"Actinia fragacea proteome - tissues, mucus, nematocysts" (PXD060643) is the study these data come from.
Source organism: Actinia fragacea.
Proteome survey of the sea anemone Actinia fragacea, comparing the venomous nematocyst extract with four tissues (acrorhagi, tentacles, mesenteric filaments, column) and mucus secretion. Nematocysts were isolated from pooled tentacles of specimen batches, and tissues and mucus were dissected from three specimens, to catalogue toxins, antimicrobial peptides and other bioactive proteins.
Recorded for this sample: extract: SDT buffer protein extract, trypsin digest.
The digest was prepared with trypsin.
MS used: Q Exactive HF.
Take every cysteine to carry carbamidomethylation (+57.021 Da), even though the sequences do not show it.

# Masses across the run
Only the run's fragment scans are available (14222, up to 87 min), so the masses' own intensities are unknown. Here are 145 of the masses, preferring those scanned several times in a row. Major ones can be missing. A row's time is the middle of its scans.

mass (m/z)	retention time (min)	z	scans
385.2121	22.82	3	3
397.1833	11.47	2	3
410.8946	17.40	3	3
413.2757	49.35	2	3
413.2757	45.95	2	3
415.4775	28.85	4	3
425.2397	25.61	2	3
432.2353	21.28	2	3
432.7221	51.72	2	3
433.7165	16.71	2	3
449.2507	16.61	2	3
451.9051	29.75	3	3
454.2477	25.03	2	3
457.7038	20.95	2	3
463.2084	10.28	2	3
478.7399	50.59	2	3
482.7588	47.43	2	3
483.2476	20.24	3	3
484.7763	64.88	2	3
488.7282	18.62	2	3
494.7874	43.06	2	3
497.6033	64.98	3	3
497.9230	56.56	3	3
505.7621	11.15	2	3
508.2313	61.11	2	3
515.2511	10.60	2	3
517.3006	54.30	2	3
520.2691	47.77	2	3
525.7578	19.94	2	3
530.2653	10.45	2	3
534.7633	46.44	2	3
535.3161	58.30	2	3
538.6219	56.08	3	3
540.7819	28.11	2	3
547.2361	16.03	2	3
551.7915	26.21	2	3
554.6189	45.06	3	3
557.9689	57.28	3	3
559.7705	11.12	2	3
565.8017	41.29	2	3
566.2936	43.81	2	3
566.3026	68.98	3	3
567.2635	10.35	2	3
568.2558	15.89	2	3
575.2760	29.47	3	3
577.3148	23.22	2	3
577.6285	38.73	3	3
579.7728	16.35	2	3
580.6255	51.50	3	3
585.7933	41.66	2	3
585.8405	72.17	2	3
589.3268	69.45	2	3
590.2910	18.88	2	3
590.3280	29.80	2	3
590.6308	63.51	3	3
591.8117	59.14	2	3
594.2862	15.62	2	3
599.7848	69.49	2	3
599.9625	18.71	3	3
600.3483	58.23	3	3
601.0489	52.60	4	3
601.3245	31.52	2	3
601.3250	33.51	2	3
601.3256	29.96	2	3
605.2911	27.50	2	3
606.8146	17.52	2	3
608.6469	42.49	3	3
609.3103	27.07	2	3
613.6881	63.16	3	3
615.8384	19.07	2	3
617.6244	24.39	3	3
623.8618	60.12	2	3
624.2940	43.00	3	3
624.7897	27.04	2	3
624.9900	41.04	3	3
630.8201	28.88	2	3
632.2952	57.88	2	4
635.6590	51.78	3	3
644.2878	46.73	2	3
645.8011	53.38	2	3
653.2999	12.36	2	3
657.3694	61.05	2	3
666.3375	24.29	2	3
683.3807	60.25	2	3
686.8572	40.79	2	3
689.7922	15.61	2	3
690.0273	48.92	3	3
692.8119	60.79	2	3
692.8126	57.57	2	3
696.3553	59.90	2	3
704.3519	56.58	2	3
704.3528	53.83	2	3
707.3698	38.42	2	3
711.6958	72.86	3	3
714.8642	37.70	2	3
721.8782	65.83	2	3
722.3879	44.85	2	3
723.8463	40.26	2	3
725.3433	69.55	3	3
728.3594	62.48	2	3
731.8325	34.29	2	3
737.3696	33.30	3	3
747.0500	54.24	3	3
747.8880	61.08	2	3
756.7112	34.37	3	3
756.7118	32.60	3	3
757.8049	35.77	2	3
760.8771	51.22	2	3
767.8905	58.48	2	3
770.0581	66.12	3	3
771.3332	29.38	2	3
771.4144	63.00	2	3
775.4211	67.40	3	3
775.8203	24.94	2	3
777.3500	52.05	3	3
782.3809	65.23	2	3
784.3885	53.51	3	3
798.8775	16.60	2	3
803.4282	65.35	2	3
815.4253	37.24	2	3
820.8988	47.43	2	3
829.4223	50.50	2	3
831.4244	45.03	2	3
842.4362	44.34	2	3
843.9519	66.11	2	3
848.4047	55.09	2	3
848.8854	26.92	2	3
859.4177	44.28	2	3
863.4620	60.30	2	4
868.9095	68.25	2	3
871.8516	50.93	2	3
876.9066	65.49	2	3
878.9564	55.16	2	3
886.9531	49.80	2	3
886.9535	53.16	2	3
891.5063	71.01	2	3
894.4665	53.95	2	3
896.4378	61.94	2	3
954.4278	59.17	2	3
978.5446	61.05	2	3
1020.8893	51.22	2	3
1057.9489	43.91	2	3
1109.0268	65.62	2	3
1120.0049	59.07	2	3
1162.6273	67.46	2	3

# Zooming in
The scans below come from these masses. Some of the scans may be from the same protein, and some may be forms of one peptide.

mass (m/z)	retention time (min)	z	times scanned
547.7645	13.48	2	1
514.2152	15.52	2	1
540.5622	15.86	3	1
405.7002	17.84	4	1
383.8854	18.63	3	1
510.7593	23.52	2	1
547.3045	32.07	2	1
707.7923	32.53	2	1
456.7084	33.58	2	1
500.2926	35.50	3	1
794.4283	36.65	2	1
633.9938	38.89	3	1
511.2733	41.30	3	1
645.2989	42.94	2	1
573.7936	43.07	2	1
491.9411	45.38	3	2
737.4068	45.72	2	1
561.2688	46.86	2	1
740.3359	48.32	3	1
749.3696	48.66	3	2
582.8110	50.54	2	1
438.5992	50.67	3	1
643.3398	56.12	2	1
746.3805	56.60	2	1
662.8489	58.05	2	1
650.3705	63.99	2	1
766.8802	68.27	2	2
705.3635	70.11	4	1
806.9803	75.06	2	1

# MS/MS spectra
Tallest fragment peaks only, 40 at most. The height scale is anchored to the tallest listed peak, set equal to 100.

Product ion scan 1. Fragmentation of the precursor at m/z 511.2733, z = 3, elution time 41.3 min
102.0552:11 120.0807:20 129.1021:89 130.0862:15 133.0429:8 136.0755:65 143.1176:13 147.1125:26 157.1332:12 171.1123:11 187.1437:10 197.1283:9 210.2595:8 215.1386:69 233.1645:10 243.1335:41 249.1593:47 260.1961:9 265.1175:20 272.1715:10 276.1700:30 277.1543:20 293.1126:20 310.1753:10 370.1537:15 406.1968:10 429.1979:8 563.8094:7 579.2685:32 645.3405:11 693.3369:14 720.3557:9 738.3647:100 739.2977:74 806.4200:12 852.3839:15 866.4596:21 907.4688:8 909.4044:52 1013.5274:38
Annotated peaks: none made
Leading candidate: unidentified

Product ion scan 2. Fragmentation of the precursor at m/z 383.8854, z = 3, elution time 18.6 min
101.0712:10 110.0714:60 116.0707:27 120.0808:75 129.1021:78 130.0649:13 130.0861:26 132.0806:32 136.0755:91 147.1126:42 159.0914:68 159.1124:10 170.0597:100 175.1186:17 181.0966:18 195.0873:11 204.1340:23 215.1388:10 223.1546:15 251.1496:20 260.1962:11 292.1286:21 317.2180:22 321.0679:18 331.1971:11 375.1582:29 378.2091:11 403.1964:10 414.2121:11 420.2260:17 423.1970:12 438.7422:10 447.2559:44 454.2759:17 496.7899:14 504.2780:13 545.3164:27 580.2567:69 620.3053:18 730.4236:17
Annotated peaks:
147.1126 y1
204.1340 y2
317.2180 y3
159.1124 y3²⁺
454.2759 y4
730.4236 y6
420.2260 b3
129.1021 y1-H2O
130.0861 y1-NH3
403.1964 b3-NH3
378.2091 prec-NH3³⁺
414.2121 int YLH
101.0712 immonium Q
110.0714 immonium H
136.0755 immonium Y
Leading candidate: KYQYLHIGK (confidence 0.99)

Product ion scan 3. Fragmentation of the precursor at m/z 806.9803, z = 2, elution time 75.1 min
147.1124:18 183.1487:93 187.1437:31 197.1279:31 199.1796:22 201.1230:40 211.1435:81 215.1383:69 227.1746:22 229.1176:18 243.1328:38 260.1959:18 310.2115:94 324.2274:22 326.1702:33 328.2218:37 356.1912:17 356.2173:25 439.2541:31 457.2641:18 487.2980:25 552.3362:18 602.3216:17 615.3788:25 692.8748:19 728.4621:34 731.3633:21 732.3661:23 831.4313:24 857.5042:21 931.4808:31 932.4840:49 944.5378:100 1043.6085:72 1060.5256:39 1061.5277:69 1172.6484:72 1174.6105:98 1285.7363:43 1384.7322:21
Annotated peaks:
147.1124 y1
260.1959 y2
615.3788 y5
728.4621 y6
857.5042 y7
944.5378 y8
1043.6085 y9
1172.6484 y10
1285.7363 y11
215.1383 b2
328.2218 b3
197.1279 b2-H2O
310.2115 b3-H2O
552.3362 b5-H2O
187.1437 a2
199.1796 int IL-CO
227.1746 int IL
243.1328 int LE
356.1912 int LNQ
356.2173 int ILE
457.2641 int TILE
Leading candidate: LTILEVSELNQLLK (confidence 0.99)
Likely interfering peptide: DIPILETVEDIQAR [z=2] - b2 229.1176, b3 326.1702, b4 439.2541, y4 487.2980, y5 602.3216, y6 731.3633, y8 931.4808, y9 1060.5256

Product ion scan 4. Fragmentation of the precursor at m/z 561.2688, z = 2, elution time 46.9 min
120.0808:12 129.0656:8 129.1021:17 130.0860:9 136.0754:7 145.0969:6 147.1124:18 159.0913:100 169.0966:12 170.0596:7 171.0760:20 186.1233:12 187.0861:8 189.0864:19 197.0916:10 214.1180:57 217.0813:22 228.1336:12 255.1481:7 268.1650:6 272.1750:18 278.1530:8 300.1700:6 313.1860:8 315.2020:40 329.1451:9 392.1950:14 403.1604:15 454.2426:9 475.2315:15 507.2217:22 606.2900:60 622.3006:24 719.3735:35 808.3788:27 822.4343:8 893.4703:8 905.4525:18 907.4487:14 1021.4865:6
Annotated peaks:
147.1124 y1
278.1530 y2
392.1950 y3
507.2217 y4
606.2900 y5
719.3735 y6
905.4525 y7
217.0813 b2
403.1604 b3
129.1021 y1-H2O
130.0860 y1-NH3
189.0864 a2
272.1750 int WI-CO
300.1700 int WI
329.1451 int VDN
159.0913 immonium W
Leading candidate: TDWIVDNMK (confidence 0.99)

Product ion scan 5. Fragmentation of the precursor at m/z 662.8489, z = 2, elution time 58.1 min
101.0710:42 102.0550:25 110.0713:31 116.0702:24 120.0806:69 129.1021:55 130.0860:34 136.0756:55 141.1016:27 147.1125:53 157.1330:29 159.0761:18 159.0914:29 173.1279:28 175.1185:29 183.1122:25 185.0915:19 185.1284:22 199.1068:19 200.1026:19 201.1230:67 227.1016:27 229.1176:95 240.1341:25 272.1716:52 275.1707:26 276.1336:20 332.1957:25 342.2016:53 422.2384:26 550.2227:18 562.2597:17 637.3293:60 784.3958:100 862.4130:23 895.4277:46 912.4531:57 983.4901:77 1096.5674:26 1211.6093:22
Annotated peaks:
147.1125 y1
275.1707 y2
422.2384 y3
637.3293 y5
784.3958 y6
912.4531 y7
983.4901 y8
1096.5674 y9
1211.6093 y10
229.1176 b2
342.2016 b3
129.1021 y1-H2O
130.0860 y1-NH3
895.4277 y7-NH3
201.1230 a2
157.1330 int LA-CO
185.1284 int LA
200.1026 int AQ
276.1336 int QF
101.0710 immonium Q
120.0806 immonium F
Leading candidate: LDLAQFSQFQK (confidence 0.99)

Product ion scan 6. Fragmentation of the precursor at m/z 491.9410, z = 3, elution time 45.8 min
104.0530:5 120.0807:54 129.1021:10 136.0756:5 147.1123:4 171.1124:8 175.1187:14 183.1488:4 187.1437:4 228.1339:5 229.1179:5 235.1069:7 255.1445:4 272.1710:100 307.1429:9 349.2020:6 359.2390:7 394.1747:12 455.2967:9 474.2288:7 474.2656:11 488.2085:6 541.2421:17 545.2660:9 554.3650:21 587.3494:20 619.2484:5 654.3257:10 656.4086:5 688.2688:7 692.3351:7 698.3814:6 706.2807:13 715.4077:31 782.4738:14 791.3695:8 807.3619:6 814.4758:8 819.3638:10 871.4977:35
Annotated peaks:
175.1187 y1
272.1710 y2
474.2288 y4
545.2660 y5
692.3351 y6
807.3619 y7
455.2967 b4
554.3650 b5
782.4738 b7
255.1445 y2-NH3
228.1339 int NL
229.1179 int ID
120.0807 immonium F
Leading candidate: KNLVVIDFASDPR (confidence 0.99)

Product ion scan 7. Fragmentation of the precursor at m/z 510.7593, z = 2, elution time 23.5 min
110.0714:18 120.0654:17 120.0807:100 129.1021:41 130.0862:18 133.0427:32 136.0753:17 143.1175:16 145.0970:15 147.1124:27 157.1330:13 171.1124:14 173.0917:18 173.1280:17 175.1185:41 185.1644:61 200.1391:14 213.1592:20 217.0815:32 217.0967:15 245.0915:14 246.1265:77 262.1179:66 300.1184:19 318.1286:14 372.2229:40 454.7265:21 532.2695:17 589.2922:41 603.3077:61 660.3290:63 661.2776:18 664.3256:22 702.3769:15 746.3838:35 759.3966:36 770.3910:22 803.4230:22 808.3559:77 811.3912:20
Annotated peaks:
175.1185 y1
589.2922 y5
660.3290 y6
759.3966 y7
262.1179 b2
245.0915 b2-NH3
120.0807 immonium F
Leading candidate: FNVATESPR (confidence 0.90)
Likely interfering peptide: TDTVALEDR [z=2] - b2 217.0815, b3 318.1286, y4 532.2695, y5 603.3077, y6 702.3769, y7 803.4230

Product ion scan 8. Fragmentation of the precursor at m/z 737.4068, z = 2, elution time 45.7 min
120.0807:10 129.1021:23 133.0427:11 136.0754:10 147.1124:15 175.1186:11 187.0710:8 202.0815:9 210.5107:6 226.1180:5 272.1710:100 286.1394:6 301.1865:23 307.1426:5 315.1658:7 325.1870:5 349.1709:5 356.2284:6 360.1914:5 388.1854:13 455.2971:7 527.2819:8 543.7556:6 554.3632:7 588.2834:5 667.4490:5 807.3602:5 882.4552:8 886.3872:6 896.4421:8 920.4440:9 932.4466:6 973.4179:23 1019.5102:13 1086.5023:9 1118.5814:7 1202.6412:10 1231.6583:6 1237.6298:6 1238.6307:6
The same neutral mass as scan 6, at another charge and at about the same time. Shared peaks include scan 6's b4, b5, y1, y2 and y7.
Annotated peaks:
175.1186 y1
272.1710 y2
807.3602 y7
920.4440 y8
1019.5102 y9
1118.5814 y10
1231.6583 y11
356.2284 b3
455.2971 b4
554.3632 b5
667.4490 b6
1202.6412 b11
226.1180 b2-NH3
120.0807 immonium F
Leading candidate: KNLVVIDFASDPR (confidence 0.99)

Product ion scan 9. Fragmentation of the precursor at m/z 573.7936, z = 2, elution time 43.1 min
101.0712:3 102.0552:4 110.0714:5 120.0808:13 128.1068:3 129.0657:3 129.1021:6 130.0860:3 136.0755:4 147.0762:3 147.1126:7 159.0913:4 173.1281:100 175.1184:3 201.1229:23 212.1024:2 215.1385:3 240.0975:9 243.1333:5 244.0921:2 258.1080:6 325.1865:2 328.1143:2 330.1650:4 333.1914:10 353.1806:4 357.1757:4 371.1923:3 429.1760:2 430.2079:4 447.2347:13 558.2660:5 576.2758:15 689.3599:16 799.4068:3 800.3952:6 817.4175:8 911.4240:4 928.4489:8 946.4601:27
Annotated peaks:
147.1126 y1
333.1914 y2
447.2347 y3
576.2758 y4
689.3599 y5
817.4175 y6
946.4601 y7
201.1229 b2
330.1650 b3
129.1021 y1-H2O
130.0860 y1-NH3
430.2079 y3-NH3
558.2660 y4-H2O
799.4068 y6-H2O
800.3952 y6-NH3
928.4489 y7-H2O
173.1281 a2
215.1385 int IE-CO
240.0975 int EQ-H2O
243.1333 int IE
244.0921 int EN
258.1080 int EQ
353.1806 int IEQ-H2O
357.1757 int LEN
371.1923 int IEQ
101.0712 immonium Q
102.0552 immonium E
159.0913 immonium W
Leading candidate: SIEQLENWK (confidence 0.99)

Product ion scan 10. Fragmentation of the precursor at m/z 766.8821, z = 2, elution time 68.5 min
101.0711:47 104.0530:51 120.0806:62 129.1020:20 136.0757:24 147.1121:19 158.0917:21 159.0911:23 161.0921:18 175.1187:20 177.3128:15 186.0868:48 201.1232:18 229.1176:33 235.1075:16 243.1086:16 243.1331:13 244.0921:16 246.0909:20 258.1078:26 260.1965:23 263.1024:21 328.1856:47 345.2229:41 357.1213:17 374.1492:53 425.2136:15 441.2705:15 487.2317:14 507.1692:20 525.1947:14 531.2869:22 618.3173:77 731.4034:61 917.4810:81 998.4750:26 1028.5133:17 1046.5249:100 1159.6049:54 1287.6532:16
Annotated peaks: none made
Leading candidate: no reliable match

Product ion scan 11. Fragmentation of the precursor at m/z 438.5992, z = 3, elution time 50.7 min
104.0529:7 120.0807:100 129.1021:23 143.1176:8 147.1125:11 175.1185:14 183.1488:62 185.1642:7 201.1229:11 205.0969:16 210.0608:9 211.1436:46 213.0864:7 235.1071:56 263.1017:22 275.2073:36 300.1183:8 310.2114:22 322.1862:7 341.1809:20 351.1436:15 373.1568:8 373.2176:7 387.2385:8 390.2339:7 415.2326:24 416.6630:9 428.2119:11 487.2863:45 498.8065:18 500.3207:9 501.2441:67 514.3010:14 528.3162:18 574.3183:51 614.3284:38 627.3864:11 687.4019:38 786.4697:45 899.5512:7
Annotated peaks:
147.1125 y1
275.2073 y2
390.2339 y3
487.2863 y4
574.3183 y5
687.4019 y6
786.4697 y7
899.5512 y8
498.8065 y9²⁺
205.0969 b2
415.2326 b4
528.3162 b5
627.3864 b6
129.1021 y1-H2O
387.2385 a4
500.3207 a5
183.1488 int IP-CO
201.1229 int IS
211.1436 int IP
213.0864 int PD
300.1183 int SPD
310.2114 int PIV
341.1809 int PDK
428.2119 int SPDK
120.0807 immonium F
Leading candidate: FGIPIVISPDKK (confidence 0.99)

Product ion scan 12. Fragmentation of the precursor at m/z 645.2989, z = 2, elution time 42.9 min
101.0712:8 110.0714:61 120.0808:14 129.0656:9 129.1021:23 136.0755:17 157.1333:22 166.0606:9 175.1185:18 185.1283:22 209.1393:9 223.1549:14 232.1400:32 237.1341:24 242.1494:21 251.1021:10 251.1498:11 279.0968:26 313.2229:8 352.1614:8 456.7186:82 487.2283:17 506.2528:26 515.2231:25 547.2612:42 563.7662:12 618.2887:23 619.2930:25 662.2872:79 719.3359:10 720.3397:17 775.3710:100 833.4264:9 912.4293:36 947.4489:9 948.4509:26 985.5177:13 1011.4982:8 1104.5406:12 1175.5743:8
Annotated peaks:
175.1185 y1
232.1400 y2
547.2612 y4
662.2872 y5
775.3710 y6
912.4293 y7
456.7186 y7²⁺
1011.4982 y8
506.2528 y8²⁺
563.7662 y9²⁺
279.0968 b2
515.2231 b4
251.1021 a2
487.2283 a4
209.1393 int VH-CO
223.1549 int HI-CO
237.1341 int VH
251.1498 int HI
352.1614 int DVH
110.0714 immonium H
136.0755 immonium Y
Leading candidate: YDVHIDWEGR (confidence 0.99)

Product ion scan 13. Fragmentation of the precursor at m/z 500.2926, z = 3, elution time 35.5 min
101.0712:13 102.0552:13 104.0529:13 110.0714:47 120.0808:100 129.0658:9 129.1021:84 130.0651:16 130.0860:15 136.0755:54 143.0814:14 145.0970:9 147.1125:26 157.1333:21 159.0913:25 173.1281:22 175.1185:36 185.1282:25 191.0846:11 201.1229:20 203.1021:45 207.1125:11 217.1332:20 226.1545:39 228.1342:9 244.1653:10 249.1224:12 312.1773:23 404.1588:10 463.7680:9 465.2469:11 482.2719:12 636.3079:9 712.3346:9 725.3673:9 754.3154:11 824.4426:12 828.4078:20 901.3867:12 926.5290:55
Annotated peaks:
147.1125 y1
926.5290 y9
463.7680 y9²⁺
185.1282 b2
129.1021 y1-H2O
130.0860 y1-NH3
157.1333 a2
136.0755 immonium Y
Leading candidate: IAYPKPGTSNPLIK (confidence 0.60)

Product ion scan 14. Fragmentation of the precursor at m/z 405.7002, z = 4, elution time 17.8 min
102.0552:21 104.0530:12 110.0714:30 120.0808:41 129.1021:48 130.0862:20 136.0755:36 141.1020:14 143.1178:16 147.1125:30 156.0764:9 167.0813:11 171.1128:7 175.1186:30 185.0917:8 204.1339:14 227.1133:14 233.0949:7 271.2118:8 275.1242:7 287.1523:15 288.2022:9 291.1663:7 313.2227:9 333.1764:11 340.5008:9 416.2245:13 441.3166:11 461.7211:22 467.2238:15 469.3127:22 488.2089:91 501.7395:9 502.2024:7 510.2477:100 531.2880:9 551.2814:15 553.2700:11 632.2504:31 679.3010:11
Annotated peaks:
175.1186 y1
467.2238 y3
679.3010 y5
461.7211 y7²⁺
510.2477 y8²⁺
340.5008 y8³⁺
488.2089 b4
501.7395 y8-NH3²⁺
227.1133 b2-NH3
167.0813 int PS-H2O
185.0917 int PS
553.2700 int PSRPD
102.0552 immonium E
136.0755 immonium Y
Leading candidate: SREDIPSRPDYER (confidence 0.99)

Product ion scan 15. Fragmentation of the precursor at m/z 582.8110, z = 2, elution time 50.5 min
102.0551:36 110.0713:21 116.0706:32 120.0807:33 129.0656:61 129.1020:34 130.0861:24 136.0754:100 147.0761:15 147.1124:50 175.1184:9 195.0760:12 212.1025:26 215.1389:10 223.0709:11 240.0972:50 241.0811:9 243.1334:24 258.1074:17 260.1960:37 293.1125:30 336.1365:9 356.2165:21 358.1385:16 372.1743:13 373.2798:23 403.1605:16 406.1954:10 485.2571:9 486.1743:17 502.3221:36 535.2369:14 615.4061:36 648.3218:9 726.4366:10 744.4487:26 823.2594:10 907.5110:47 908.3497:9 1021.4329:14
Annotated peaks:
147.1124 y1
260.1960 y2
373.2798 y3
502.3221 y4
615.4061 y5
744.4487 y6
907.5110 y7
258.1074 b2
129.1020 y1-H2O
130.0861 y1-NH3
726.4366 y6-H2O
240.0972 b2-H2O
241.0811 b2-NH3
403.1605 b3-H2O
102.0551 a1
215.1389 int EI-CO
243.1334 int EI
293.1125 int YE
356.2165 int IEL
372.1743 int EIE
406.1954 int YEI
485.2571 int EIEL
535.2369 int YEIE
136.0754 immonium Y
Leading candidate: EQYEIELLK (confidence 0.99)

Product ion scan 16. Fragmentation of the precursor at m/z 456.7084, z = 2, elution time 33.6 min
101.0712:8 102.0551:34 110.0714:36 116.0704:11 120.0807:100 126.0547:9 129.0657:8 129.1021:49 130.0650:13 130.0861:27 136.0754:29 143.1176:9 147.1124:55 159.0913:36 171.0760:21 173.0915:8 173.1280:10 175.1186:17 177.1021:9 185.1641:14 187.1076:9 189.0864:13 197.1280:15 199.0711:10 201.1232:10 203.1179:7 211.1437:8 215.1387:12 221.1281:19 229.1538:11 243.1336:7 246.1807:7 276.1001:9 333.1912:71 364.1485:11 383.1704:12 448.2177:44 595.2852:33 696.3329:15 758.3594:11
Annotated peaks:
147.1124 y1
333.1912 y2
448.2177 y3
595.2852 y4
696.3329 y5
129.1021 y1-H2O
130.0861 y1-NH3
199.0711 b2-H2O
102.0551 a1
189.0864 a2
364.1485 int TFD
120.0807 immonium F
159.0913 immonium W
Leading candidate: ESTFDWK (confidence 0.99)

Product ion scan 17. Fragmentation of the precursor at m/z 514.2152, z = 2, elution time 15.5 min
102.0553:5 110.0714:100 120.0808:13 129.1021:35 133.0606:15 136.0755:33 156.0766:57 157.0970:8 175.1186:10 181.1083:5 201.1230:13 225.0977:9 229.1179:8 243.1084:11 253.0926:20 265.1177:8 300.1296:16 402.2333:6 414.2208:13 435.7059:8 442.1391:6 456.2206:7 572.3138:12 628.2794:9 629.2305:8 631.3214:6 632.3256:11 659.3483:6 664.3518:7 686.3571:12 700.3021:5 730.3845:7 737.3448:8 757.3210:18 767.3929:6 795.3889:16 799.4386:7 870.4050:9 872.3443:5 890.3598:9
Annotated peaks:
156.0766 y1
243.1084 y2
300.1296 y3
456.2206 y5
890.3598 y9
253.0926 b2
629.2305 b6
872.3443 b9
757.3210 y8-H2O
225.0977 a2
129.1021 int GV-CO
157.0970 int GV
110.0714 immonium H
120.0808 immonium F
Leading candidate: HDDGFGVGSH (confidence 0.99)

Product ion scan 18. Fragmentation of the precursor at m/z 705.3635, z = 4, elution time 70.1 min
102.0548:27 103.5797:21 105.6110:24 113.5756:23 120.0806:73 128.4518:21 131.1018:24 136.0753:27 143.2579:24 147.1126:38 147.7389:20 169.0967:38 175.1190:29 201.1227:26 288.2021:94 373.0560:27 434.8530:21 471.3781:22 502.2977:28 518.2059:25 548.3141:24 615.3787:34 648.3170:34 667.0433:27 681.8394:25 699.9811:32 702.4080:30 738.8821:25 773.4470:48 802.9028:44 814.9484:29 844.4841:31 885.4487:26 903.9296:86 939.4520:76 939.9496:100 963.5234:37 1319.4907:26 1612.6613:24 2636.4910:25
Annotated peaks:
175.1190 y1
288.2021 y2
502.2977 y4
615.3787 y5
702.4080 y6
773.4470 y7
844.4841 y8
963.5234 b9
681.8394 b12²⁺
802.9028 b14²⁺
903.9296 b16²⁺
939.4520 b17²⁺
169.0967 int PA
201.1227 int SL
102.0548 immonium E
120.0806 immonium F
939.9496 b17²⁺ 13C
Leading candidate: GREELPPAIFHDIESDAPAASLVDIR (confidence 0.90)

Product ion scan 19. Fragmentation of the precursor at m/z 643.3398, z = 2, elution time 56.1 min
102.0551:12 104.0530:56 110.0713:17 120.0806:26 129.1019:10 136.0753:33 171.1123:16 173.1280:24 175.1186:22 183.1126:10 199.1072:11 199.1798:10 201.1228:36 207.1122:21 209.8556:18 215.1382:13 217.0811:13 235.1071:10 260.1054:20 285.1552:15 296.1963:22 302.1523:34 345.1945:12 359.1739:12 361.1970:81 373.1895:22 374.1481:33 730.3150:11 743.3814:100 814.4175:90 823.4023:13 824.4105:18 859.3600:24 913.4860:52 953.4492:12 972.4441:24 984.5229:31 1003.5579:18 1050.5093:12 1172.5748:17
Annotated peaks:
175.1186 y1
361.1970 y2
743.3814 y6
814.4175 y7
913.4860 y8
984.5229 y9
1172.5748 y11
171.1123 b2
302.1523 b3
373.1895 b4
345.1945 a4
260.1054 int GMA
359.1739 int GMAV
104.0530 immonium M
Leading candidate: LGMAVAPVADWR (confidence 0.99)

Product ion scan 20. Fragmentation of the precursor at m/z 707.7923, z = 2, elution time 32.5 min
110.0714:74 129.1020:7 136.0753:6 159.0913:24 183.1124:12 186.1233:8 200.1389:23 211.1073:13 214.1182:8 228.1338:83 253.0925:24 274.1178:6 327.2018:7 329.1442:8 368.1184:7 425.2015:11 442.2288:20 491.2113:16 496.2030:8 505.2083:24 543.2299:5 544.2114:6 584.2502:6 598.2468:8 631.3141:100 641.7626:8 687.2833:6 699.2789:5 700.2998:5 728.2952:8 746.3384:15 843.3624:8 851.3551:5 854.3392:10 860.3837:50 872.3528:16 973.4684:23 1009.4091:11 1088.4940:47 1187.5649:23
Relative to scan 17, this peptide measures about 387.15 Da heavier. The peaks in common include scan 17's b2 and b9. Shifted by that mass: scan 17's y1 to 543.2299 (y4 here), y3 to 687.2833 (y6 here).
Annotated peaks:
543.2299 y4
687.2833 y6
253.0925 b2
368.1184 b3
728.2952 b7
872.3528 b9
1009.4091 b10
505.2083 b10²⁺
598.2468 b11²⁺
641.7626 b12²⁺
854.3392 b9-H2O
496.2030 b10-H2O²⁺
700.2998 a7
699.2789 prec-NH3²⁺
214.1182 int GVG
110.0714 immonium H
159.0913 immonium W
Leading candidate: HDDGFGVGSHWSN (confidence 0.99)

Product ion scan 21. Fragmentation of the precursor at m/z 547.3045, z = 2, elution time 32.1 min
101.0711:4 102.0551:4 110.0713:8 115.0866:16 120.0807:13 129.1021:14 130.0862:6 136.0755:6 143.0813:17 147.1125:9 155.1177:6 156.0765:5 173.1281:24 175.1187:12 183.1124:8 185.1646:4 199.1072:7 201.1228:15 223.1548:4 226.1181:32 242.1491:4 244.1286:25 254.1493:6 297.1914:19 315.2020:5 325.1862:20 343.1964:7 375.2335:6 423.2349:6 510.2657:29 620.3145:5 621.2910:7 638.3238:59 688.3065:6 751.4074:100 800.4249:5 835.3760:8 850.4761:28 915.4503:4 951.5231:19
Annotated peaks:
175.1187 y1
423.2349 y3
510.2657 y4
638.3238 y5
751.4074 y6
850.4761 y7
951.5231 y8
143.0813 b2
244.1286 b3
343.1964 b4
620.3145 y5-H2O
226.1181 b3-H2O
325.1862 b4-H2O
115.0866 a2
315.2020 a4
173.1281 int TV-CO
183.1124 int TV-H2O
201.1228 int TV
242.1491 int IQ
101.0711 immonium Q
120.0807 immonium F
Leading candidate: AATVIQSTFR (confidence 0.99)

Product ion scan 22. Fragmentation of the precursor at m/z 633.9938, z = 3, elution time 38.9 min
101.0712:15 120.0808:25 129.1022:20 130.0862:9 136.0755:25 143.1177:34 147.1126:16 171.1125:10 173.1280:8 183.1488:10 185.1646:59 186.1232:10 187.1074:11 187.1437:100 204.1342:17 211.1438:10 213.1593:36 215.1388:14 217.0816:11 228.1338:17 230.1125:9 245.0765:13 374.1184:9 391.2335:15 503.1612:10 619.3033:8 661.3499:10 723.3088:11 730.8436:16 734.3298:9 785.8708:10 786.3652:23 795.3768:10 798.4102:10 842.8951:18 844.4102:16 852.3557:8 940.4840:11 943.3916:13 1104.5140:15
Annotated peaks:
147.1126 y1
204.1342 y2
619.3033 y6
734.3298 y7
1104.5140 y10
730.8436 y13²⁺
844.4102 y15²⁺
213.1593 b2
129.1022 y1-H2O
130.0862 y1-NH3
186.1232 y2-H2O
187.1074 y2-NH3
785.8708 y14-H2O²⁺
786.3652 y14-NH3²⁺
185.1646 a2
101.0712 immonium Q
Leading candidate: LVVQENIEQLDKDGDGK (confidence 0.90)

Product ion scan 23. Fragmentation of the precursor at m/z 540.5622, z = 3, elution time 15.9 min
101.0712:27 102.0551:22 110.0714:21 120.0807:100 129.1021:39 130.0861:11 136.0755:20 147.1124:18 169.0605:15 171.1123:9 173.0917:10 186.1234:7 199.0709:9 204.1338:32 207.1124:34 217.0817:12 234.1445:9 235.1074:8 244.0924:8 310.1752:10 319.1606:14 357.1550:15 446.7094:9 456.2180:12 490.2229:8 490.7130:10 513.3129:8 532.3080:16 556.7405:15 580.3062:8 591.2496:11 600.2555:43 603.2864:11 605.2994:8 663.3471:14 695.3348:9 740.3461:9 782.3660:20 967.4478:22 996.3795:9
Annotated peaks:
147.1124 y1
204.1338 y2
319.1606 y3
456.2180 y4
603.2864 y5
740.3461 y6
556.7405 y9²⁺
600.2555 y10²⁺
129.1021 y1-H2O
130.0861 y1-NH3
186.1234 y2-H2O
490.2229 y8-H2O²⁺
490.7130 y8-NH3²⁺
591.2496 y10-H2O²⁺
169.0605 b2-H2O
102.0551 a1
207.1124 int SF-CO
235.1074 int SF
244.0924 int DQ
101.0712 immonium Q
110.0714 immonium H
120.0807 immonium F
Leading candidate: EGSFSDQEHFHDGK (confidence 0.99)

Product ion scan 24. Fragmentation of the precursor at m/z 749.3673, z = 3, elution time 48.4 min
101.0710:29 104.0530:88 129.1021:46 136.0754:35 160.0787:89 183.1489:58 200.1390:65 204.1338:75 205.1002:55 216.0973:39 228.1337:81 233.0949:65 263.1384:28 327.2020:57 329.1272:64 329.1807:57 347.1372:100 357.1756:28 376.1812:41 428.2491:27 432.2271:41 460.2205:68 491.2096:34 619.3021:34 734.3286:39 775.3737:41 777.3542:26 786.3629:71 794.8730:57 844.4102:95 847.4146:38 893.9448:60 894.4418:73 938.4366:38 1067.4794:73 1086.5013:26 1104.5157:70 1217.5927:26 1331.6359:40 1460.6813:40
Relative to scan 22, the neutral mass is about 346.12 Da heavier. Shared peaks include scan 22's y2, y6, y7, y10 and y15²⁺.
Annotated peaks:
204.1338 y2
376.1812 y4
491.2096 y5
619.3021 y6
734.3286 y7
847.4146 y8
1104.5157 y10
1217.5927 y11
1331.6359 y12
1460.6813 y13
794.8730 y14²⁺
844.4102 y15²⁺
893.9448 y16²⁺
233.0949 b2
347.1372 b3
460.2205 b4
129.1021 y1-H2O
1086.5013 y10-H2O
786.3629 y14-NH3²⁺
329.1272 b3-H2O
205.1002 a2
432.2271 a4
200.1390 int NL-CO
216.0973 int TN
228.1337 int NL
327.2020 int NLV
329.1807 int TNL
357.1756 int VQE
428.2491 int TNLV
101.0710 immonium Q
104.0530 immonium M
894.4418 y16²⁺ 13C
Leading candidate: MTNLVVQENIEQLDKDGDGK (confidence 0.99)

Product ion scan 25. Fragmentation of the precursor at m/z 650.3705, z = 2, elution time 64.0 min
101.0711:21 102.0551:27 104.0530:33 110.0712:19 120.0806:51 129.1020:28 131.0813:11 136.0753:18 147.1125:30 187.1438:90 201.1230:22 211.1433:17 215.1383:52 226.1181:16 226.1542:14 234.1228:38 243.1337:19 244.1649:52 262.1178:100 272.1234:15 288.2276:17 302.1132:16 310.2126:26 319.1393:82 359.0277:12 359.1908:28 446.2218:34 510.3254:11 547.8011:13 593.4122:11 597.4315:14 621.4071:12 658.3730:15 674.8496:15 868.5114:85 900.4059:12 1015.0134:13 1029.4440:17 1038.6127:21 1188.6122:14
Annotated peaks:
147.1125 y1
359.1908 y3
446.2218 y4
658.3730 y6
868.5114 y8
262.1178 b2
319.1393 b3
129.1020 y1-H2O
302.1132 b3-NH3
234.1228 a2
201.1230 int IS
211.1433 int IP
310.2126 int PIV
510.3254 int PIVIS
120.0806 immonium F
Leading candidate: NFGIPIVISPDK (confidence 0.95); alternatively NFGIPIVISDPK (confidence 0.05)
The peaks leave doubt about the order of one residue pair.

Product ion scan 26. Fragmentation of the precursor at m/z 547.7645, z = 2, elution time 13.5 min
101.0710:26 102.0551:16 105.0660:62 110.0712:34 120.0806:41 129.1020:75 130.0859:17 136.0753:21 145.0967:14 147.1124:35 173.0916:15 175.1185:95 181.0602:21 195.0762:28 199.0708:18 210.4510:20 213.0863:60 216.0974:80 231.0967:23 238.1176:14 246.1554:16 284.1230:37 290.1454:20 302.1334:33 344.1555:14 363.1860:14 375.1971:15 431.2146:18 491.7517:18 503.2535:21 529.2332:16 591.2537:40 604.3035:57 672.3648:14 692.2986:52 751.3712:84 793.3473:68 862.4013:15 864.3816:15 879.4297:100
Annotated peaks:
175.1185 y1
246.1554 y2
375.1971 y3
503.2535 y4
604.3035 y5
751.3712 y6
879.4297 y7
216.0974 b2
344.1555 b3
862.4013 y7-NH3
431.2146 y7-H2O²⁺
199.0708 b2-NH3
101.0710 immonium Q
102.0551 immonium E
120.0806 immonium F
Leading candidate: SQQFTQEAR (confidence 0.99)

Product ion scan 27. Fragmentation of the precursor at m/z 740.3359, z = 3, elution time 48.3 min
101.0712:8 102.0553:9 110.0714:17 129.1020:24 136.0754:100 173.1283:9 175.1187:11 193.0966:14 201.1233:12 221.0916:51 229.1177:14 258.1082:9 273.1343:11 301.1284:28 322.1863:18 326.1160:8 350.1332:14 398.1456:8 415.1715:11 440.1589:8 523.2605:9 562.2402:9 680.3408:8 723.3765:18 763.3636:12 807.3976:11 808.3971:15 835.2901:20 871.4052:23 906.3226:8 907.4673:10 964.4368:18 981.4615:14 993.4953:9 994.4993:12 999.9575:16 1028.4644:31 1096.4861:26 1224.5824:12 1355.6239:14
Annotated peaks:
175.1187 y1
322.1863 y2
523.2605 y4
723.3765 y6
981.4615 y8
1096.4861 y9
1224.5824 y10
1355.6239 y11
763.3636 y13²⁺
871.4052 y15²⁺
964.4368 y17²⁺
999.9575 y18²⁺
1028.4644 y19²⁺
221.0916 b2
193.0966 a2
173.1283 int SL-CO
201.1233 int SL
258.1082 int AGE
102.0553 immonium E
136.0754 immonium Y
Leading candidate: YGAGESEGIMKDEESLNSFR (confidence 0.99)

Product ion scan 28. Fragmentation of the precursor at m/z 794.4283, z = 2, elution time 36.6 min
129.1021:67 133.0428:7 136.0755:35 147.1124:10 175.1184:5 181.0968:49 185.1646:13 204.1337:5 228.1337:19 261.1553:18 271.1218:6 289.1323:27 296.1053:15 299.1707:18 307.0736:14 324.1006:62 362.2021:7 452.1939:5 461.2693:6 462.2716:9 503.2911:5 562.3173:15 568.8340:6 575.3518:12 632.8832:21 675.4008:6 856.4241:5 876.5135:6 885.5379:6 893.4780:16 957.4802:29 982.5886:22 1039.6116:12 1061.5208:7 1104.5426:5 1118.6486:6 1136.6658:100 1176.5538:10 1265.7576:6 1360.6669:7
Annotated peaks:
147.1124 y1
204.1337 y2
261.1553 y3
562.3173 y6
675.4008 y7
885.5379 y9
982.5886 y10
1039.6116 y11
1136.6658 y12
568.8340 y12²⁺
632.8832 y13²⁺
324.1006 b2
452.1939 b3
129.1021 y1-H2O
1118.6486 y12-H2O
296.1053 a2
228.1337 int IGG
289.1323 int CK
462.2716 int PGPPL
575.3518 int PGPPLI
133.0428 immonium C(cam)
136.0755 immonium Y
Leading candidate: YCKPGPPLISTIGGK (confidence 0.98)

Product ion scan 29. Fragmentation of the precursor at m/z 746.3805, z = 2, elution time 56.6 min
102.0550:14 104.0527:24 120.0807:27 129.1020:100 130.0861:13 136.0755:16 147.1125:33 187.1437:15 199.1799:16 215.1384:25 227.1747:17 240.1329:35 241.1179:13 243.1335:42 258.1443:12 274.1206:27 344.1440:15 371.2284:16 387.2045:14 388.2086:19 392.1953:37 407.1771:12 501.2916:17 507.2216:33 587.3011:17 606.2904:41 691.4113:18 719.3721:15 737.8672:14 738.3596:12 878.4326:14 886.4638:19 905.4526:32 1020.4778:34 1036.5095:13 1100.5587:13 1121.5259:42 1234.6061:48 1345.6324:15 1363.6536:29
Against scan 4, this peptide measures about 370.22 Da heavier. The peaks in common include that scan's y1, y3, y4, y5, y6 and y7. Shifted by that mass: that scan's b2 to 587.3011 (b5 here).
Annotated peaks:
147.1125 y1
392.1953 y3
507.2216 y4
606.2904 y5
719.3721 y6
905.4526 y7
1020.4778 y8
1121.5259 y9
1234.6061 y10
1363.6536 y11
258.1443 b2
371.2284 b3
587.3011 b5
886.4638 b7
1100.5587 b9
1345.6324 b11
129.1020 y1-H2O
130.0861 y1-NH3
240.1329 b2-H2O
241.1179 b2-NH3
737.8672 prec-NH3²⁺
187.1437 int LT-CO
215.1384 int LT
243.1335 int EL
102.0550 immonium E
104.0527 immonium M
Leading candidate: KELTDWIVDNMK (confidence 0.99)

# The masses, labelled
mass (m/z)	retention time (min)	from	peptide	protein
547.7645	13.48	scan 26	SQQFTQEAR	Trichohyalin-like isoform X1 (A0A6P8IMB6)
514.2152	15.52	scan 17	HDDGFGVGSH	Uncharacterized protein LOC116289070 (A0A6P8H8J2)
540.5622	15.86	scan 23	EGSFSDQEHFHDGK	Reticulocalbin-3 (A0A6P8HTJ0)
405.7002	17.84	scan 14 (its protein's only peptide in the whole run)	SREDIPSRPDYER	Prolactin-releasing peptide receptor-like (A0A6P8IDL1) (rests on one peptide)
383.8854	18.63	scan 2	KYQYLHIGK	Fasciclin-2-like isoform X1 (A0A6P8ILU3)
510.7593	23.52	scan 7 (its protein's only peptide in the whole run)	FNVATESPR	Ras-like protein RAS2 (A0A6P8H372) (rests on one peptide)
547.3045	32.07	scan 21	AATVIQSTFR	Claspin-like (A0A6P8HR02)
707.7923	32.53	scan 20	HDDGFGVGSHWSN	Uncharacterized protein LOC116289070 (A0A6P8H8J2)
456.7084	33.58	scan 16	ESTFDWK	Trichohyalin-like isoform X1 (A0A6P8IMB6)
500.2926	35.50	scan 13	IAYPKPGTSNPLIK (uncertain)	Prolyl endopeptidase FAP-like isoform X1 (A0A6P8HFE3), if the peptide is right
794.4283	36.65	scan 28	YCKPGPPLISTIGGK	Fasciclin-2-like isoform X1 (A0A6P8ILU3)
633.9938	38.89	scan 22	LVVQENIEQLDKDGDGK	Reticulocalbin-3 (A0A6P8HTJ0)
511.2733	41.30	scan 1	unassigned	-
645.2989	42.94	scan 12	YDVHIDWEGR	Fasciclin-2-like isoform X1 (A0A6P8ILU3)
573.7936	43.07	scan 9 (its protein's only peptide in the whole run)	SIEQLENWK	Uncharacterized protein LOC116296701 (A0A6P8I7F8) (rests on one peptide)
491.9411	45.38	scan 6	KNLVVIDFASDPR	Fasciclin-2-like isoform X1 (A0A6P8ILU3)
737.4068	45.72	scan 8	KNLVVIDFASDPR	Fasciclin-2-like isoform X1 (A0A6P8ILU3)
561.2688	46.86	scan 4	TDWIVDNMK	Reticulocalbin-3 (A0A6P8HTJ0)
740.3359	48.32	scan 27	YGAGESEGIMKDEESLNSFR	Reticulocalbin-3 (A0A6P8HTJ0)
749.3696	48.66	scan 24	MTNLVVQENIEQLDKDGDGK	Reticulocalbin-3 (A0A6P8HTJ0)
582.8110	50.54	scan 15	EQYEIELLK	Trichohyalin-like isoform X1 (A0A6P8IMB6)
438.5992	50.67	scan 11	FGIPIVISPDKK	Prolyl endopeptidase FAP-like isoform X1 (A0A6P8HFE3)
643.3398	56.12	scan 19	LGMAVAPVADWR	Prolyl endopeptidase FAP-like isoform X1 (A0A6P8HFE3)
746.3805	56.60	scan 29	KELTDWIVDNMK	Reticulocalbin-3 (A0A6P8HTJ0)
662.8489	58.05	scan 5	LDLAQFSQFQK	Trichohyalin-like isoform X1 (A0A6P8IMB6)
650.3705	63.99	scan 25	NFGIPIVISPDK	Prolyl endopeptidase FAP-like isoform X1 (A0A6P8HFE3)
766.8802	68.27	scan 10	unassigned	-
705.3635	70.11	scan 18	GREELPPAIFHDIESDAPAASLVDIR	Trichohyalin-like isoform X1 (A0A6P8IMB6)
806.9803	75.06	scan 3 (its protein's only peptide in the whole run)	LTILEVSELNQLLK	39S ribosomal protein L12, mitochondrial-like (A0A6P8IX02) (rests on one peptide)

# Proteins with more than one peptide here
- Scans 2, 6, 8, 12 and 28: 4 peptides of Fasciclin-2-like isoform X1 (LOC116302270, A0A6P8ILU3, Actinia tenebrosa). These scans cover residues 130-138, 158-170, 192-201 and 590-604 of its 831 residues.
- Scans 4, 22, 23, 24, 27 and 29: 6 peptides of Reticulocalbin-3 (LOC116295890, A0A6P8HTJ0, Actinia tenebrosa). These scans cover residues 33-46, 95-106, 191-210 and 217-236 of its 318 residues.
- Scans 5, 15, 16, 18 and 26: 5 peptides of Trichohyalin-like isoform X1 (LOC116302387, A0A6P8IMB6, Actinia tenebrosa). These scans cover residues 616-622, 809-834, 1626-1634, 1810-1820 and 2489-2497 of its 2645 residues.
- Scans 11, 19 and 25: 3 peptides of Prolyl endopeptidase FAP-like isoform X1 (LOC116288625, A0A6P8HFE3, Actinia tenebrosa). These scans cover residues 147-159 and 703-714 of its 821 residues. Scan 13 may belong here too.
- Scans 17 and 20: 2 peptides of Uncharacterized protein LOC116289070 (LOC116289070, A0A6P8H8J2, Actinia tenebrosa). These scans cover residues 207-219 of its 265 residues.